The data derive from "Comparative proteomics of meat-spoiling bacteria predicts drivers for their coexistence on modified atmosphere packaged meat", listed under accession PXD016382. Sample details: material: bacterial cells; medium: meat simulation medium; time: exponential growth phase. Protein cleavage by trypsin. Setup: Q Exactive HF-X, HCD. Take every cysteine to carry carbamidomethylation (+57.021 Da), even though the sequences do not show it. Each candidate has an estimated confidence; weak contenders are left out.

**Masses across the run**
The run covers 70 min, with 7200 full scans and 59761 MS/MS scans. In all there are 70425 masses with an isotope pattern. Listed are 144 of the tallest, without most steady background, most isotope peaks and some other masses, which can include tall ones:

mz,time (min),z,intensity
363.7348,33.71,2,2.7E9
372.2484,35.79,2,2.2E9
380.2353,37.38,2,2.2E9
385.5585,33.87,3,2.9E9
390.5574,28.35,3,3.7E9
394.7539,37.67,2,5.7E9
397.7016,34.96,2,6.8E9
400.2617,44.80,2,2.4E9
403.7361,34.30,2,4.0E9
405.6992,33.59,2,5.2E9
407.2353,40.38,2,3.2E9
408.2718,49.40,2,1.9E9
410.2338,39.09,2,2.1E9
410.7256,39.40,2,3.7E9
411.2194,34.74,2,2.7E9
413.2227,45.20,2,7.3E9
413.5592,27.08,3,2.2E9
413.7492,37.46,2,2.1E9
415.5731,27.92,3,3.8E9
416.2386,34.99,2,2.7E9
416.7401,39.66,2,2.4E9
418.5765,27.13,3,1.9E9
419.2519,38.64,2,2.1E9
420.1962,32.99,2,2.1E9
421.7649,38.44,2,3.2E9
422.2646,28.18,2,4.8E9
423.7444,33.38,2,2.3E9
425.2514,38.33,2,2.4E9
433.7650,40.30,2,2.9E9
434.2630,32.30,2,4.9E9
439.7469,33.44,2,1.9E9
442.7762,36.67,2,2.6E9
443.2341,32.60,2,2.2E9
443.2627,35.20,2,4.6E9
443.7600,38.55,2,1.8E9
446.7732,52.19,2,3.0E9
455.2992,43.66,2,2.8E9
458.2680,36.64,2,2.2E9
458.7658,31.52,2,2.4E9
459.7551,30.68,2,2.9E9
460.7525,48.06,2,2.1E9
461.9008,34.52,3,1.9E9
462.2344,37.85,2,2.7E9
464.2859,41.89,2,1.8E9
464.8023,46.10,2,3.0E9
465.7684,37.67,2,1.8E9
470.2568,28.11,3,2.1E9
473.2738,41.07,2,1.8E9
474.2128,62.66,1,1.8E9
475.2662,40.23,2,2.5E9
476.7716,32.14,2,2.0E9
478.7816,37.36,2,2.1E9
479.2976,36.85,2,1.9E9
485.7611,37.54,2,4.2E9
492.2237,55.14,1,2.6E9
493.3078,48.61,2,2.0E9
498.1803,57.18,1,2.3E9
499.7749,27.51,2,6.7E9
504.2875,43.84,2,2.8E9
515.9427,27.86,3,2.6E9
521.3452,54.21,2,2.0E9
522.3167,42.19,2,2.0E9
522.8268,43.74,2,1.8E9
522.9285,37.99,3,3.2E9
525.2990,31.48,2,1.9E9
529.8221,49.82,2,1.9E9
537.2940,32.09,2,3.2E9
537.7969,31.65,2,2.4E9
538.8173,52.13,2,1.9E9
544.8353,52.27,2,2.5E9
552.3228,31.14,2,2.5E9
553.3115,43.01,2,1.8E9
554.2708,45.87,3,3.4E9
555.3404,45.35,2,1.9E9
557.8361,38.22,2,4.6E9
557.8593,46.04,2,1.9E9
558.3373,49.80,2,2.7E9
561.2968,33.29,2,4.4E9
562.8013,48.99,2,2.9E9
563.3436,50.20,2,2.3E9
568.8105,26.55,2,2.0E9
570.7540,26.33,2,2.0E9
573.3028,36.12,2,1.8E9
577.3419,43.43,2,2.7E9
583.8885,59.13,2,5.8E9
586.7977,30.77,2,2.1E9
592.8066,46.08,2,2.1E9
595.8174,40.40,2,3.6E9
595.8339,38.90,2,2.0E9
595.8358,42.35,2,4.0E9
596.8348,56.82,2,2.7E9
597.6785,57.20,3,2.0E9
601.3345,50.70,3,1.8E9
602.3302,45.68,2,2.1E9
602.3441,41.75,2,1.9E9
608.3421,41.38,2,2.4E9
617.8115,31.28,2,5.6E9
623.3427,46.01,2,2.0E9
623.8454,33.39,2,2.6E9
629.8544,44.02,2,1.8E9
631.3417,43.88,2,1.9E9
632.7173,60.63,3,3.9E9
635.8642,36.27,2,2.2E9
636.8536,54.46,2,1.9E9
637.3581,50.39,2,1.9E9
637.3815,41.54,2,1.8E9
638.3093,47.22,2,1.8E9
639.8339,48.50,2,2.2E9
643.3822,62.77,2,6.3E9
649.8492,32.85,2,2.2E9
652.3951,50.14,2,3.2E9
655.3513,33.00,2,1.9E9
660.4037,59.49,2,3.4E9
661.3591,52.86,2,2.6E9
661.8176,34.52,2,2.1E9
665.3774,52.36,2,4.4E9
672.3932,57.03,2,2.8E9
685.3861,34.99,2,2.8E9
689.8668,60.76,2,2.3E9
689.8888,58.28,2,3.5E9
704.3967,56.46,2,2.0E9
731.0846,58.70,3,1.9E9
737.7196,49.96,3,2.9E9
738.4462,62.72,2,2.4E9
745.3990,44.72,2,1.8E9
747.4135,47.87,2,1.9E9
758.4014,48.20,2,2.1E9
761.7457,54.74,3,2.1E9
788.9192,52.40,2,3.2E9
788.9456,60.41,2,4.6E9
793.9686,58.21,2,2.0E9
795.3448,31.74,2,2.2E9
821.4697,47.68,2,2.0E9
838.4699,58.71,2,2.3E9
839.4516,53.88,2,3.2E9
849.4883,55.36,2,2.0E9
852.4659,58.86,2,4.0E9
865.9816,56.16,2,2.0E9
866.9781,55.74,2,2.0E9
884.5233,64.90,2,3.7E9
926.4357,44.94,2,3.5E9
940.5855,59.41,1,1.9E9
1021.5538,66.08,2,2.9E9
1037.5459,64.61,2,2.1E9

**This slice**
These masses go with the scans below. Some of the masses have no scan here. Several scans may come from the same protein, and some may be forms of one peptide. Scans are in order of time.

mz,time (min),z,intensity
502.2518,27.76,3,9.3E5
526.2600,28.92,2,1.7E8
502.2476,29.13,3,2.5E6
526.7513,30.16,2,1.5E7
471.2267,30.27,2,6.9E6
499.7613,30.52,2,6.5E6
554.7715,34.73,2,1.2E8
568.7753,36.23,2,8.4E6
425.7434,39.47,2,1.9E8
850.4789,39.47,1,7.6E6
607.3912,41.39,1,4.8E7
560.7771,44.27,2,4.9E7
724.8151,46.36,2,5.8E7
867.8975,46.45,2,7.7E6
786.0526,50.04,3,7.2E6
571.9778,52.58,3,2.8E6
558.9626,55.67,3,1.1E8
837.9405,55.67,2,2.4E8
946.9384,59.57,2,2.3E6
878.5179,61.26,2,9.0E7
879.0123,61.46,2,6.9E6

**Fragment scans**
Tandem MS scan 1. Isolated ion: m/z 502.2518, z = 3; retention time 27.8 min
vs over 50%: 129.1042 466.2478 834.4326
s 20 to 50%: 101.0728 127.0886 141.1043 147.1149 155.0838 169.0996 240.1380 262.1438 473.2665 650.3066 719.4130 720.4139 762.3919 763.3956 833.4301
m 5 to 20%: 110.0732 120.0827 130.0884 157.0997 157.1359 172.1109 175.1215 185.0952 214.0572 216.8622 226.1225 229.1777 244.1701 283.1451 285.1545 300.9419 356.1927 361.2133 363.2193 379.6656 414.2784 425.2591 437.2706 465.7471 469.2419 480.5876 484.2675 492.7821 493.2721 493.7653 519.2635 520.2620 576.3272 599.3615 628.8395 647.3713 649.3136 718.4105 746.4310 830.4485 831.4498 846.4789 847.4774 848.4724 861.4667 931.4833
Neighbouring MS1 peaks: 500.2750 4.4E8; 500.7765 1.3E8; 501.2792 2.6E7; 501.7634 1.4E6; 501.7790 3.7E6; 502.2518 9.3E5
Assignments:
imm(H)	110.0732
imm(F)	120.0827
y1-H2O	129.1042
y1-NH3	130.0884
y1	147.1149
b2-CH4SO	185.0952
b6^2	379.6656
y4	414.2784
parent-CH4SO^3	480.5876
y6	599.3615
y7	746.4310
y8	861.4667
Top hit: TM[+15.9949]EKHDFANGPIK selected as M+1, weak, 60%; or TMEKH[+15.9949]DFANGPIK selected as M+1, very weak, 5%
Same sequence; the site is what is uncertain.
From: Phenylalanine--tRNA ligase alpha subunit (pheS, A0A1D2K9T7), if the peptide is right

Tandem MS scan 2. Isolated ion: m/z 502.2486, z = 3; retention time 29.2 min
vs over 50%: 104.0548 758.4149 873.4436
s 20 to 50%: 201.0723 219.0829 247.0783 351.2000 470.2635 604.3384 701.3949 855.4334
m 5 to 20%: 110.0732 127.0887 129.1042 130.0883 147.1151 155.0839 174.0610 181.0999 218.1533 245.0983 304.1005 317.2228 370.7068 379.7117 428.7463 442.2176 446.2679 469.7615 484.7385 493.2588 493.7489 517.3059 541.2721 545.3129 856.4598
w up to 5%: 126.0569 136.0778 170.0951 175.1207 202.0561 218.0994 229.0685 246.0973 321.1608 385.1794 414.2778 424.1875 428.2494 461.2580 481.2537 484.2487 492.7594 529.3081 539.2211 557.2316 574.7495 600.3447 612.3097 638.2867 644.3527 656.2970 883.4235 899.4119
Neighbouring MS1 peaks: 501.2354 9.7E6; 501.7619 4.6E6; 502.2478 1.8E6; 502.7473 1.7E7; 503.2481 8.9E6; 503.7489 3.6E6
Assignments:
imm(M)	104.0548
imm(H)	110.0732
y1-NH3	130.0883
y1	147.1151
y4	414.2778
y5	529.3081
y6	600.3447
Top hit: TM[+15.9949]EKHDFAN[+0.9840]GPIK, very weak, 25%
From: Phenylalanine--tRNA ligase alpha subunit (pheS, A0A1D2K9T7), if the peptide is right

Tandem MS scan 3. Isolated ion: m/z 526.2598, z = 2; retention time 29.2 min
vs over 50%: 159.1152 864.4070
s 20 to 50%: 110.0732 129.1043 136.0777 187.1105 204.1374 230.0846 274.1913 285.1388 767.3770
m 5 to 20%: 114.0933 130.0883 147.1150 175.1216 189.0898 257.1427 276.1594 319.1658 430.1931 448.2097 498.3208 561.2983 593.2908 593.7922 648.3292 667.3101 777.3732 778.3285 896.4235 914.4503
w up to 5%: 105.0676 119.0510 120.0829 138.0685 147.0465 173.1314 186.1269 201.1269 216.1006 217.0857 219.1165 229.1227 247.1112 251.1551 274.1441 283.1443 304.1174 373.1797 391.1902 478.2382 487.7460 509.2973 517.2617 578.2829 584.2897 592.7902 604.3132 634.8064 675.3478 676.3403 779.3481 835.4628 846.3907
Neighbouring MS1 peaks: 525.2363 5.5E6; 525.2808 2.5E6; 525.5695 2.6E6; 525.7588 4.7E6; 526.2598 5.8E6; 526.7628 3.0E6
Assignments:
imm(H)	110.0732
imm(F)	120.0829
imm(Y)	136.0777
y1	175.1216
a2	257.1427
y2	274.1913
b2	285.1388
b3-H2O	430.1931
y5	604.3132
y6	767.3770
b6	778.3285
y7	914.4503
Top hit: HFYTNDVR, strong, 90%
From: Phenylalanine--tRNA ligase alpha subunit (pheS, A0A1D2K9T7)
Probable second peptide in the scan: SVSESLGDEK, 2+, precursor 525.75. Ions: y1 147.1150, b2 187.1105, b3 274.1441, y2 276.1594, y3 391.1902, y4 448.2097, y5 561.2983, y6 648.3292, y7 777.3732, y8 864.4070

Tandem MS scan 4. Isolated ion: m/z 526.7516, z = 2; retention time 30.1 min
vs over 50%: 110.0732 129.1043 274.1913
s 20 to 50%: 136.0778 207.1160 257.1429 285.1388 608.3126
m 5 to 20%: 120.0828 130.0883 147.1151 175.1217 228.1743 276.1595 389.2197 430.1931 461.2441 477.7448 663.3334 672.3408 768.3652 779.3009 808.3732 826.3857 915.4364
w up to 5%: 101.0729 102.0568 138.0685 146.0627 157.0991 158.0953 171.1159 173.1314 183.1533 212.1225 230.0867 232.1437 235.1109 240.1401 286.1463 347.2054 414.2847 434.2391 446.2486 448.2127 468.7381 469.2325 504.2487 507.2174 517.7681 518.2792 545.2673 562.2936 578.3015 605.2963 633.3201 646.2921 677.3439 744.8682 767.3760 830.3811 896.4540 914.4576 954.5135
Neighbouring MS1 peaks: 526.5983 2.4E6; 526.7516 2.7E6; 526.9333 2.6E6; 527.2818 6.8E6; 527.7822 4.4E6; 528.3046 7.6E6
Relative to scan 3, the neutral mass is about 0.98 Da heavier. Recurring here: scan 3's b2, y1 and y2. Moved by the same mass: scan 3's y5 to 605.2963, y6 to 768.3652, y7 to 915.4364.
Assignments:
imm(H)	110.0732
imm(F)	120.0828
imm(Y)	136.0778
y1-NH3	158.0953
y1	175.1217
a2	257.1429
y2	274.1913
b2	285.1388
y3	389.2197
b3-H2O	430.1931
y4	504.2487
y5	605.2963
y6	768.3652
y7	915.4364
Top hit: HFYTN[+0.9840]DVR, very strong, 99%
From: Phenylalanine--tRNA ligase alpha subunit (pheS, A0A1D2K9T7)

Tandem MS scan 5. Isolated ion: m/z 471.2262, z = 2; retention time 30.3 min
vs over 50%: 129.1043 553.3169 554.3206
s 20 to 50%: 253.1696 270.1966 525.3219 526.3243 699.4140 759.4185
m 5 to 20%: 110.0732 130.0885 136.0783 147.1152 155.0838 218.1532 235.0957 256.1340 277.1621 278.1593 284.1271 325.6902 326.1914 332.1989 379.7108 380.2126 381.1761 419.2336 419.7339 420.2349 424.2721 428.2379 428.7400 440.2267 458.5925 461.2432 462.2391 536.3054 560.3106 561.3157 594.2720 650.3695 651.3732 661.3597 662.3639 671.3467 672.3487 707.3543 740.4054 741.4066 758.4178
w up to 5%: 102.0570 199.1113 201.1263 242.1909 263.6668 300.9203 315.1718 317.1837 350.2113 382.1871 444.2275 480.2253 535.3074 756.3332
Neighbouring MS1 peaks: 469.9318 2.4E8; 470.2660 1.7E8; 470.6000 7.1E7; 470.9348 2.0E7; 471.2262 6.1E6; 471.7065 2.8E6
Assignments: none
Top hit: not identified

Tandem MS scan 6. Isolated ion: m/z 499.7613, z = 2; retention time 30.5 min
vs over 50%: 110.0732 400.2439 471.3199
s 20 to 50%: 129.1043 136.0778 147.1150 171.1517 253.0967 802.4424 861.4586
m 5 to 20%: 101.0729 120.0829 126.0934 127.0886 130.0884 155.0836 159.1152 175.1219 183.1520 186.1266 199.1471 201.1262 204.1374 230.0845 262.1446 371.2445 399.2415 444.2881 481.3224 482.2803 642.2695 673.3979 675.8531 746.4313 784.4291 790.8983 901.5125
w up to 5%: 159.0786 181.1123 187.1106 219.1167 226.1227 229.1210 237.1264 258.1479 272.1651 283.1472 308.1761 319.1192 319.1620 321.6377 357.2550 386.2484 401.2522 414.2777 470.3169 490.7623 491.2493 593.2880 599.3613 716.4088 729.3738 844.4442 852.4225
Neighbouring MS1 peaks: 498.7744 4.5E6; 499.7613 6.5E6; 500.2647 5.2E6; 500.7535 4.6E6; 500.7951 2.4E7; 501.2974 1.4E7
Assignments:
imm(H)	110.0732
imm(F)	120.0829
y1-H2O	129.1043
y1-NH3	130.0884
y1	147.1150
b2	253.0967
b6^2	321.6377
y3	357.2550
y4	414.2777
parent-H2O^2	490.7623
parent-NH3^2	491.2493
y6	599.3613
b6	642.2695
y7	746.4313
y8	861.4586
Top hit: HDFANGPIK, strong, 90%
From: Phenylalanine--tRNA ligase alpha subunit (pheS, A0A1D2K9T7)

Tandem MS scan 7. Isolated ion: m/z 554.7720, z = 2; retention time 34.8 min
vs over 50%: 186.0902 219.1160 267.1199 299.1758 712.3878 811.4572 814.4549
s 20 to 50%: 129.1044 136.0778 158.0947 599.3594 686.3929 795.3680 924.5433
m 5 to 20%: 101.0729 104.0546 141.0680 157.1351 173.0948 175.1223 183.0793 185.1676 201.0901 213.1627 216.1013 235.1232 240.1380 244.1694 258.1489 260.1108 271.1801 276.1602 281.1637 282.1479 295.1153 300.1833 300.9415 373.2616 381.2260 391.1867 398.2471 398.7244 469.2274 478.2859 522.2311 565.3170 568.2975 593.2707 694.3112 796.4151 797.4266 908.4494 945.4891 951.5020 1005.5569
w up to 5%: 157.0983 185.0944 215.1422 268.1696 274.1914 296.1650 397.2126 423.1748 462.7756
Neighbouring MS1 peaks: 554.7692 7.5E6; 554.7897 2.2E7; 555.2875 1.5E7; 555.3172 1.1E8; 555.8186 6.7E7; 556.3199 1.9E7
Assignments:
imm(M)	104.0546
y1-H2O	129.1044
a2	173.0948
b2-H2O	183.0793
b2	201.0901
y2-H2O	258.1489
y2	276.1602
b3-H2O	296.1650
y3	391.1867
b4-H2O	397.2126
y4	522.2311
y5	593.2707
y6	694.3112
y7	795.3680
y8	908.4494
Top hit: EAITTAMDEK, strong, 90%
From: Phenylalanine--tRNA ligase alpha subunit (pheS, A0A1D2K9T7)
Probable second peptide in the scan: NAIVFSPHPK, 2+, precursor 555.32. Ions: b2 186.0902, y2 244.1694, b3 299.1758, b4 398.2471, y4 478.2859, y5 565.3170, y6 712.3878, y7 811.4572, y8 924.5433

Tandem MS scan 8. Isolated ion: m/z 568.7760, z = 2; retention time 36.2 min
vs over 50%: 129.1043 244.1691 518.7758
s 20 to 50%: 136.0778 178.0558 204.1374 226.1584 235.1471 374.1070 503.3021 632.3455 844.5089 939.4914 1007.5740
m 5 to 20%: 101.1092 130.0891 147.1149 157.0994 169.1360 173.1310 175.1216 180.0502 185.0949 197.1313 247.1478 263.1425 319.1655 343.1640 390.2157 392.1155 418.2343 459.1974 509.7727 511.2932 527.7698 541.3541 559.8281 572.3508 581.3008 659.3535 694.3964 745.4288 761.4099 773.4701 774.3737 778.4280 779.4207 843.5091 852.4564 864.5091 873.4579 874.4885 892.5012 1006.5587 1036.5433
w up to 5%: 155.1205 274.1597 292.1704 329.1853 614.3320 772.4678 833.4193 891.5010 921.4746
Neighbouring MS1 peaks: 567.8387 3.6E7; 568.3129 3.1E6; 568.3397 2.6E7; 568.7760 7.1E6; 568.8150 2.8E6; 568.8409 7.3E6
Assignments:
y1	175.1216
b3-H2O	374.1070
y3	390.2157
b3	392.1155
y4	503.3021
y5-H2O	614.3320
y5	632.3455
y6	745.4288
Top hit: EDM[+15.9949]LELTNR, very strong, 99%
From: Putative PitB transporter accessory protein (ykaA, A0A2X0QN62)
Probable second peptide in the scan: VPSGTIYVDGK, 2+, precursor 568.31. Ions: y1 147.1149, b2 197.1313, y2 204.1374, y3 319.1655, y4 418.2343, y5 581.3008, y8 852.4564, y9 939.4914, y10 1036.5433

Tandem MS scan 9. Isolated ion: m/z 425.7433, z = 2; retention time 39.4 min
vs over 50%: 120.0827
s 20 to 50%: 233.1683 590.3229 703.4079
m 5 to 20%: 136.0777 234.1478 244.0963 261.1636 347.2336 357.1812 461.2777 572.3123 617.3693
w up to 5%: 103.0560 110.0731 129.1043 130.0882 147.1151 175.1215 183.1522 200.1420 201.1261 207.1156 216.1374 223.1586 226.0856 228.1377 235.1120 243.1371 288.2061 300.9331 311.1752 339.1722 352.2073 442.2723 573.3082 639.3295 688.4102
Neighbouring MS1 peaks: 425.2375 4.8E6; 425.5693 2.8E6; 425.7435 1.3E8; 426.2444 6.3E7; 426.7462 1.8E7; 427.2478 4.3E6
Assignments:
imm(F)	120.0827
y1-H2O	129.1043
y1-NH3	130.0882
y1	147.1151
int. NL-CO	200.1420
int. LS	201.1261
y2-H2O	216.1374
int. EN-H2O	226.0856
int. NL	228.1377
a2	233.1683
y2	234.1478
int. LE	243.1371
int. EN	244.0963
b2	261.1636
int. LEN-H2O	339.1722
y3	347.2336
y6^2	352.2073
int. LEN	357.1812
y4	461.2777
y5-H2O	572.3123
y5	590.3229
y6	703.4079
Top hit: FLENLSK, very strong, 99%
From: Putative PitB transporter accessory protein (ykaA, A0A2X0QN62)

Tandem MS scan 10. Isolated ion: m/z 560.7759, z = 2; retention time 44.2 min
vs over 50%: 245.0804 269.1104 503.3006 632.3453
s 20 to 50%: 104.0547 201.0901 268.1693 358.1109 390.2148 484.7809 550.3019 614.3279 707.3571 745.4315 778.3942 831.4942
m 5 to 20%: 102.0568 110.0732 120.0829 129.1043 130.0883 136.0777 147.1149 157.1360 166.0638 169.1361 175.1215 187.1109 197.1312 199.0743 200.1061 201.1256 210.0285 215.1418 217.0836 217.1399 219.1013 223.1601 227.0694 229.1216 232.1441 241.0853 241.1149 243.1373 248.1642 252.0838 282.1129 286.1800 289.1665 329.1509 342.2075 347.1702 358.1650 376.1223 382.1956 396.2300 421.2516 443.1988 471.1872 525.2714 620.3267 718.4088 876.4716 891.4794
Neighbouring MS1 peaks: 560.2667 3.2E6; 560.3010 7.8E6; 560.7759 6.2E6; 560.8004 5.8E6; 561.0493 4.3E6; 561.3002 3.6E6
Against scan 8, this peptide measures about 16.00 Da lighter. Shared peaks include that scan's y1, y3, y4, y5 and y6. Shifted by that mass: scan 8's b3 to 376.1223.
Assignments:
a1	102.0568
imm(M)	104.0547
y1	175.1215
a2	217.0836
b2-H2O	227.0694
b2	245.0804
y2	289.1665
b3-H2O	358.1109
b3	376.1223
y3	390.2148
y4	503.3006
y5	632.3453
y6	745.4315
y7	876.4716
Top hit: EDMLELTNR, very strong, 99%
From: Putative PitB transporter accessory protein (ykaA, A0A2X0QN62)

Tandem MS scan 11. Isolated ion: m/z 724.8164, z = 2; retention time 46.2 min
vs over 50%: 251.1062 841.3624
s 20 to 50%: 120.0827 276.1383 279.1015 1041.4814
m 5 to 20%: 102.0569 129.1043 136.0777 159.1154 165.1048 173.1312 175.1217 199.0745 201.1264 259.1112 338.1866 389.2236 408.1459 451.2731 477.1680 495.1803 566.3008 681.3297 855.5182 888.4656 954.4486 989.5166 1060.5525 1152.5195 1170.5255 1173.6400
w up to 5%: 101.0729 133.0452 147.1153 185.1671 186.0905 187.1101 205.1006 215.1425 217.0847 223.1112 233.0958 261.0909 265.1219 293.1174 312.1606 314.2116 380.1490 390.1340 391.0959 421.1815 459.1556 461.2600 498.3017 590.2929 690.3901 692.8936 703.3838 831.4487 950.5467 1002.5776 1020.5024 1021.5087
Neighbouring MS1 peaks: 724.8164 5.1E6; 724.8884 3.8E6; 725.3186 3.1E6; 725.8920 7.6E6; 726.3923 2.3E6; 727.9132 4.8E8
Assignments:
imm(E)	102.0569
imm(C(cam))	133.0452
imm(Y)	136.0777
int. SI-CO	173.1312
y1	175.1217
int. ES-H2O	199.0745
int. SI	201.1264
int. ES	217.0847
a2	251.1062
b2-H2O	261.0909
int. YE-CO	265.1219
b2	279.1015
int. YE	293.1174
y2	338.1866
a3	380.1490
b3-H2O	390.1340
int. CDD	391.0959
b3	408.1459
y6^2	421.1815
y3	451.2731
b4-H2O	477.1680
b4	495.1803
y4	566.3008
y5	681.3297
y6	841.3624
y7	954.4486
y8	1041.4814
y9-H2O	1152.5195
y9	1170.5255
Top hit: DYESICDDIYR, very strong, 99%
From: Putative PitB transporter accessory protein (ykaA, A0A2X0QN62)

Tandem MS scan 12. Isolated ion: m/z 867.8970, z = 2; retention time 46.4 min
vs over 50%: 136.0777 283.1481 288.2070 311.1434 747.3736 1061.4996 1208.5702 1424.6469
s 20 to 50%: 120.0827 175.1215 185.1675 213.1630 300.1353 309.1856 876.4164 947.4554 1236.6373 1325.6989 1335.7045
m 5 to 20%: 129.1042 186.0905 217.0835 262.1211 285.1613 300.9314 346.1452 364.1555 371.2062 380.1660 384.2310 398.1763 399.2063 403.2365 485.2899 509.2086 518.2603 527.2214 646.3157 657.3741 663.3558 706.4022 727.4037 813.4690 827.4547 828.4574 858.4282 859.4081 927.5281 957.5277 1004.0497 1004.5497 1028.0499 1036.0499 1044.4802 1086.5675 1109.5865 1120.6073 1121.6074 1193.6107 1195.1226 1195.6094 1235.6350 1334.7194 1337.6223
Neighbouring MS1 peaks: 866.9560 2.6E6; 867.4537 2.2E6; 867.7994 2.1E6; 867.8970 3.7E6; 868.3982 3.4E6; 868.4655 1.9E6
Assignments:
imm(F)	120.0827
imm(Y)	136.0777
y1	175.1215
int. NA	186.0905
int. SE	217.0835
int. FN	262.1211
a2	283.1481
y2	288.2070
b2	311.1434
int. FSE-H2O	346.1452
int. FSE	364.1555
b3-H2O	380.1660
b3	398.1763
y3	403.2365
b4-H2O	509.2086
y4	518.2603
b4	527.2214
y6	747.3736
y7	876.4164
y8	947.4554
y9-NH3	1044.4802
y9	1061.4996
y10	1208.5702
y11	1337.6223
y12	1424.6469
Top hit: YFSEFNAETQDDLR, very strong, 99%
From: Putative PitB transporter accessory protein (ykaA, A0A2X0QN62)
Probable second peptide in the scan: VLGNFGGGSVLM[+15.9949]KPAAEGSGVTAGGPVR, 3+, precursor 867.80. Ions: b2 213.1630, b4 384.2310, y5 485.2899, y7 657.3741, y9 813.4690, y11 957.5277, y12 1086.5675, y15 1325.6989

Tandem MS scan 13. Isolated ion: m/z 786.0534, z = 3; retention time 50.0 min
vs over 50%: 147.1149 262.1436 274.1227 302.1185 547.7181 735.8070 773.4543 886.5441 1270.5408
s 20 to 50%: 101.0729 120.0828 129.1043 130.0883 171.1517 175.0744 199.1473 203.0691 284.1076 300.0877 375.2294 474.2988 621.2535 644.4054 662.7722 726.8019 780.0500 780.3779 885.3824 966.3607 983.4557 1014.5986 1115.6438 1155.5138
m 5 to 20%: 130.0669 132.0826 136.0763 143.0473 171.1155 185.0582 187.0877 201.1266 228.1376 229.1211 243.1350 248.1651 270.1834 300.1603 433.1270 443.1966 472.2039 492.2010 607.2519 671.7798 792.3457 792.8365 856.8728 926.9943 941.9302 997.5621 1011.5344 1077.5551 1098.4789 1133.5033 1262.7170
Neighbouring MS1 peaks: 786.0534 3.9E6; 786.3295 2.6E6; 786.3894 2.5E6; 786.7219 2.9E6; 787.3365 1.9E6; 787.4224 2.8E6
Assignments:
imm(Q)	101.0729
imm(F)	120.0828
y1-H2O	129.1043
y1-NH3	130.0883
y1	147.1149
int. GL	171.1155
a2	175.0744
b2-H2O	185.0582
int. ID-CO	201.1266
b2	203.0691
int. ID	229.1211
int. IE	243.1350
y2	262.1436
int. GLV	270.1834
b3-H2O	300.0877
int. IEG	300.1603
y3	375.2294
b4	433.1270
y4	474.2988
b10^2	547.7181
b11^2	621.2535
y6	644.4054
b12-H2O^2	662.7722
b12^2	671.7798
b13-H2O^2	726.8019
b13^2	735.8070
y7	773.4543
parent-H2O^3	780.0500
parent-NH3^3	780.3779
b14^2	792.3457
b15^2	856.8728
b16^2	885.3824
y8	886.5441
y16^2	926.9943
b17^2	941.9302
b9	966.3607
y9-NH3	997.5621
y9	1014.5986
y10	1115.6438
y11	1262.7170
Top hit: DSDDATHSHQFTQIEGLVIDK, very strong, 99%
From: Phenylalanine--tRNA ligase alpha subunit (pheS, A0A1D2K9T7)

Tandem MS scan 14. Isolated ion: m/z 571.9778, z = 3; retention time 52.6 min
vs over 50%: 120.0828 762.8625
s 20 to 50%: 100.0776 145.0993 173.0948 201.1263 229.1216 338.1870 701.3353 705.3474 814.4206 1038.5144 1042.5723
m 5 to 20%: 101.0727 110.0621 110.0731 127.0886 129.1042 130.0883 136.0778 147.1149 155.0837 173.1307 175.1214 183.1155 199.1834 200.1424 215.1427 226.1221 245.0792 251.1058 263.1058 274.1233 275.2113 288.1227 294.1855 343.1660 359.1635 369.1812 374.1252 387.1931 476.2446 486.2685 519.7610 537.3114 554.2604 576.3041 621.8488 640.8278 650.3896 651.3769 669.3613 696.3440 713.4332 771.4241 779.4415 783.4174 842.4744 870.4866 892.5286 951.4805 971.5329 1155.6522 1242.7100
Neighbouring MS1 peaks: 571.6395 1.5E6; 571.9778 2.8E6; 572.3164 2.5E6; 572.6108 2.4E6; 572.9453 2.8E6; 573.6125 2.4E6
Assignments:
imm(F)	120.0828
y1-H2O	129.1042
y1-NH3	130.0883
imm(Y)	136.0778
a2	145.0993
y1	147.1149
b2-H2O	155.0837
b2	173.0948
b3-H2O	226.1221
y2	275.2113
int. TAD	288.1227
b4	359.1635
int. ADIS	387.1931
y8^2	486.2685
y4	537.3114
y11^2	621.8488
y5	650.3896
y14^2	771.4241
y7	870.4866
y8	971.5329
y9	1042.5723
y10	1155.6522
Top hit: ATADISIATGYIFDKK, strong, 90%
From: Putative PitB transporter accessory protein (ykaA, A0A2X0QN62)

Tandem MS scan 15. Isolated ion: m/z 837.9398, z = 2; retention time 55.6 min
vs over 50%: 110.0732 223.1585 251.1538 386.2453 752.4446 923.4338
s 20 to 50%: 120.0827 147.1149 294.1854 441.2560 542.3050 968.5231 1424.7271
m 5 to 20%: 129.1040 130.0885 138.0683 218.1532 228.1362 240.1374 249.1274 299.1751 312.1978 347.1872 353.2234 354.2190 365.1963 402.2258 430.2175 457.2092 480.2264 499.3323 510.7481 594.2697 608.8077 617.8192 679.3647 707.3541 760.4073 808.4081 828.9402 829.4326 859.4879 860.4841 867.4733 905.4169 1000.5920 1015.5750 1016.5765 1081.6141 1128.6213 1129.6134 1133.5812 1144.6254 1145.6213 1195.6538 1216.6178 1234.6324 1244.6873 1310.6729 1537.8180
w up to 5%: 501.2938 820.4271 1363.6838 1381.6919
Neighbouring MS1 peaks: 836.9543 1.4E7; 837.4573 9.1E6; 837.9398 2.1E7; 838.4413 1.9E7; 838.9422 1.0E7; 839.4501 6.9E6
Assignments:
imm(H)	110.0732
imm(F)	120.0827
y1-H2O	129.1040
y1-NH3	130.0885
y1	147.1149
a2	223.1585
int. LN	228.1362
int. TF	249.1274
b2	251.1538
y2	294.1854
int. PIT	312.1978
b3-H2O	347.1872
b3	365.1963
y3	441.2560
int. LNDN	457.2092
b4	480.2264
b9^2	510.7481
y4	542.3050
b5	594.2697
b11-H2O^2	608.8077
b11^2	617.8192
a6	679.3647
b6	707.3541
y6	752.4446
y13-H2O^2	760.4073
b7	808.4081
parent-H2O^2	828.9402
parent-NH3^2	829.4326
y7	867.4733
b8-H2O	905.4169
b8	923.4338
y8	968.5231
y9	1081.6141
b10	1133.5812
y10	1195.6538
b11-H2O	1216.6178
b11	1234.6324
y11	1310.6729
b12-H2O	1363.6838
b12	1381.6919
y12	1424.7271
y13	1537.8180
Top hit: HLNDNITDPITFFK, very strong, 99%
From: Putative PitB transporter accessory protein (ykaA, A0A2X0QN62)
Probable second peptide in the scan: AGLGM[+15.9949]VEGVVNMIPAAK, 2+, precursor 836.95. Ions: y2 218.1532, b4 299.1751, y4 386.2453, y5 499.3323, y11 1128.6213

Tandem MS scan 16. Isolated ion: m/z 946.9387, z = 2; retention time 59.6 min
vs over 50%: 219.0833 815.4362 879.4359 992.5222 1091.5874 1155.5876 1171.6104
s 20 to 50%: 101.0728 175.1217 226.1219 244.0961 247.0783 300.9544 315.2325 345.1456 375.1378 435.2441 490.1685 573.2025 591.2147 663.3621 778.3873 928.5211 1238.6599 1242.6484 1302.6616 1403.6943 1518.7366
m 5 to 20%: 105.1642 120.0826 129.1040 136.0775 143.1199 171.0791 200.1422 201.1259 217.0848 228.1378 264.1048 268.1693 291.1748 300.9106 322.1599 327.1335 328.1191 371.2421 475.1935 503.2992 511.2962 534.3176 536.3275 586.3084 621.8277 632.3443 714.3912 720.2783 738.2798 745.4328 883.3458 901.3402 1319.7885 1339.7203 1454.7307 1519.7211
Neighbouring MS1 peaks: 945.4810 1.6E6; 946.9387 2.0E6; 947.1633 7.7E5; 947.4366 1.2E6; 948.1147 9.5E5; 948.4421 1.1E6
Assignments:
imm(Q)	101.0728
imm(F)	120.0826
imm(Y)	136.0775
y1	175.1217
int. DT	217.0848
a2	219.0833
int. QD	244.0961
b2	247.0783
y2	322.1599
int. QDT-H2O	327.1335
int. QDT	345.1456
b3	375.1378
y3	435.2441
b4	490.1685
y4	534.3176
b5-H2O	573.2025
b5	591.2147
y5	663.3621
y6-CH4SO	714.3912
b6-H2O	720.2783
b6	738.2798
y6	778.3873
y7-CH4SO	815.4362
y7	879.4359
b7-H2O	883.3458
b7	901.3402
y8-CH4SO	928.5211
y8	992.5222
y9-CH4SO	1091.5874
y9	1155.5876
y10-CH4SO	1238.6599
y10	1302.6616
y11	1403.6943
y12-CH4SO	1454.7307
y12	1518.7366
Top hit: DMQDTFYITDEVLM[+15.9949]R, very strong, 99%
From: Phenylalanine--tRNA ligase alpha subunit (pheS, A0A1D2K9T7)

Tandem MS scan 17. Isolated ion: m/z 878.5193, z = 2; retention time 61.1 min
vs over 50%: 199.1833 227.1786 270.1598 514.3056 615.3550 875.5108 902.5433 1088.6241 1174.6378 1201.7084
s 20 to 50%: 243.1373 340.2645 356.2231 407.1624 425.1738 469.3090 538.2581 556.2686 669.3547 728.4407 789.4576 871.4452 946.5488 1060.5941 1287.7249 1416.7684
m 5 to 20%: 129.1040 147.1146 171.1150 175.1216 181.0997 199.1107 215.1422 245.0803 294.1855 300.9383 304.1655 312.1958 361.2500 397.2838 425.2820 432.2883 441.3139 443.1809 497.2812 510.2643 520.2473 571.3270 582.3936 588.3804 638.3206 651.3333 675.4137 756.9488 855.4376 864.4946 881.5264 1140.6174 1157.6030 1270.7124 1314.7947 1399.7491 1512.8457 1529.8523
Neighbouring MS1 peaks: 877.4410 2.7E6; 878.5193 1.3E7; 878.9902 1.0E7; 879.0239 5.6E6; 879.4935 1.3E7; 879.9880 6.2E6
Assignments:
int. TP-CO	171.1150
y1	175.1216
int. TP-H2O	181.0997
int. TP	199.1107
a2	199.1833
int. IT	215.1422
b2	227.1786
int. LE	243.1373
int. ITP-H2O	294.1855
y2	304.1655
int. ITP	312.1958
b3	340.2645
int. ILE	356.2231
int. ITPI	425.2820
a4	441.3139
b4	469.3090
y4-NH3	497.2812
y4	514.3056
b5	582.3936
y5	615.3550
y6	728.4407
b8-NH3	864.4946
y7	875.5108
b8	881.5264
y8	946.5488
y9	1060.5941
y10-NH3	1157.6030
y10	1174.6378
y11	1287.7249
y12-NH3	1399.7491
y12	1416.7684
y13	1529.8523
Top hit: IILELNNAFITPIER, very strong, 99%
From: Putative PitB transporter accessory protein (ykaA, A0A2X0QN62)
Probable second peptide in the scan: EDPTLLWINSGVATLK, 2+, precursor 878.99. Ions: y1 147.1146, b2 245.0803, y3 361.2500, y4 432.2883, b4 443.1809, b5 556.2686, y6 588.3804, b6 669.3547, y7 675.4137, y8 789.4576, b7 855.4376, y9 902.5433, y10 1088.6241, y11 1201.7084, y12 1314.7947

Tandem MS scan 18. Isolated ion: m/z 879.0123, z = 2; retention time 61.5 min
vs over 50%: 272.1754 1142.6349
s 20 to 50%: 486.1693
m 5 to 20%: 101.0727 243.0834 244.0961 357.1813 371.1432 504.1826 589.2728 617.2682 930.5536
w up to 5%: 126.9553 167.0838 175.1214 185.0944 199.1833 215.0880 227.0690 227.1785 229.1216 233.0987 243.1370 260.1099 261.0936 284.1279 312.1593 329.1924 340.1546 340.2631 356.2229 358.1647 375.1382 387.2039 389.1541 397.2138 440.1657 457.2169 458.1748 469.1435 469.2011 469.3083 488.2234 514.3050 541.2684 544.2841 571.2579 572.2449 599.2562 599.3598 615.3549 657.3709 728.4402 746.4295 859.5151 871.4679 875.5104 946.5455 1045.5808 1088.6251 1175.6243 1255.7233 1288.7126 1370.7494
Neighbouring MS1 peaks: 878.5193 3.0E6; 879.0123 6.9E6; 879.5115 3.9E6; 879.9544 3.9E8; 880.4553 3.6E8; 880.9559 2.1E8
Compared with scan 17, the neutral mass is about 0.99 Da heavier. Shared peaks include scan 17's b3, b4, y1, y4, y5, y6, y7 and y8. Shifted by that mass: scan 17's y10 to 1175.6243, y11 to 1288.7126.
Assignments:
y1	175.1214
a2	199.1833
b2	227.1785
b3	340.2631
int. ILE	356.2229
int. ELN	357.1813
b4	469.3083
y4	514.3050
y5	615.3549
y6	728.4402
y7	875.5104
y8	946.5455
y10	1175.6243
y11	1288.7126
Top hit: IILELNN[+0.9840]AFITPIER, weak, 55%; or IILELN[+0.9840]NAFITPIER, weak, 45%
Same sequence; the site is what is uncertain.
From: Putative PitB transporter accessory protein (ykaA, A0A2X0QN62)

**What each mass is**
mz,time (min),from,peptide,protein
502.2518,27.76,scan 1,TM[+15.9949]EKHDFANGPIK selected as M+1 (uncertain),"pheS, if the peptide is right"
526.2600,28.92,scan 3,HFYTNDVR,pheS
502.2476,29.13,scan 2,TM[+15.9949]EKHDFAN[+0.9840]GPIK (only a guess),"pheS, if the peptide is right"
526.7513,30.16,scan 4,HFYTN[+0.9840]DVR,pheS
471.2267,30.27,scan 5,unknown,-
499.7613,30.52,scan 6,HDFANGPIK,pheS
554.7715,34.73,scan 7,EAITTAMDEK,pheS
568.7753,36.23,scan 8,EDM[+15.9949]LELTNR,ykaA
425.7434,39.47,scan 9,FLENLSK,ykaA
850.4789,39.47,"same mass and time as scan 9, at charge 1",FLENLSK,ykaA
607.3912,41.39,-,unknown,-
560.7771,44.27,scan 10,EDMLELTNR,ykaA
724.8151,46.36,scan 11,DYESICDDIYR,ykaA
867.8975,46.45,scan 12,YFSEFNAETQDDLR,ykaA
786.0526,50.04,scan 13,DSDDATHSHQFTQIEGLVIDK,pheS
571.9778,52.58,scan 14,ATADISIATGYIFDKK,ykaA
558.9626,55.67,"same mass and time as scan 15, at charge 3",HLNDNITDPITFFK,ykaA
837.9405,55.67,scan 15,HLNDNITDPITFFK,ykaA
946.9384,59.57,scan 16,DMQDTFYITDEVLM[+15.9949]R,pheS
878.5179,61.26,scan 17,IILELNNAFITPIER,ykaA
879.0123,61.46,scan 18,IILELNN[+0.9840]AFITPIER (site uncertain),ykaA

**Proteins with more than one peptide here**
- Scans 3, 4, 6, 7, 13 and 16: 5 peptides of Phenylalanine--tRNA ligase alpha subunit (pheS, A0A1D2K9T7). These scans cover residues 67-76, 155-169, 183-191, 202-222 and 331-338 of its 347 residues. Scans 1 and 2 may belong here too.
- Scans 8, 9, 10, 11, 12, 14, 15, 17 and 18: 7 peptides of Putative PitB transporter accessory protein (ykaA, A0A2X0QN62). These scans cover residues 27-40, 60-83, 113-135, 148-158 and 163-176 of its 206 residues.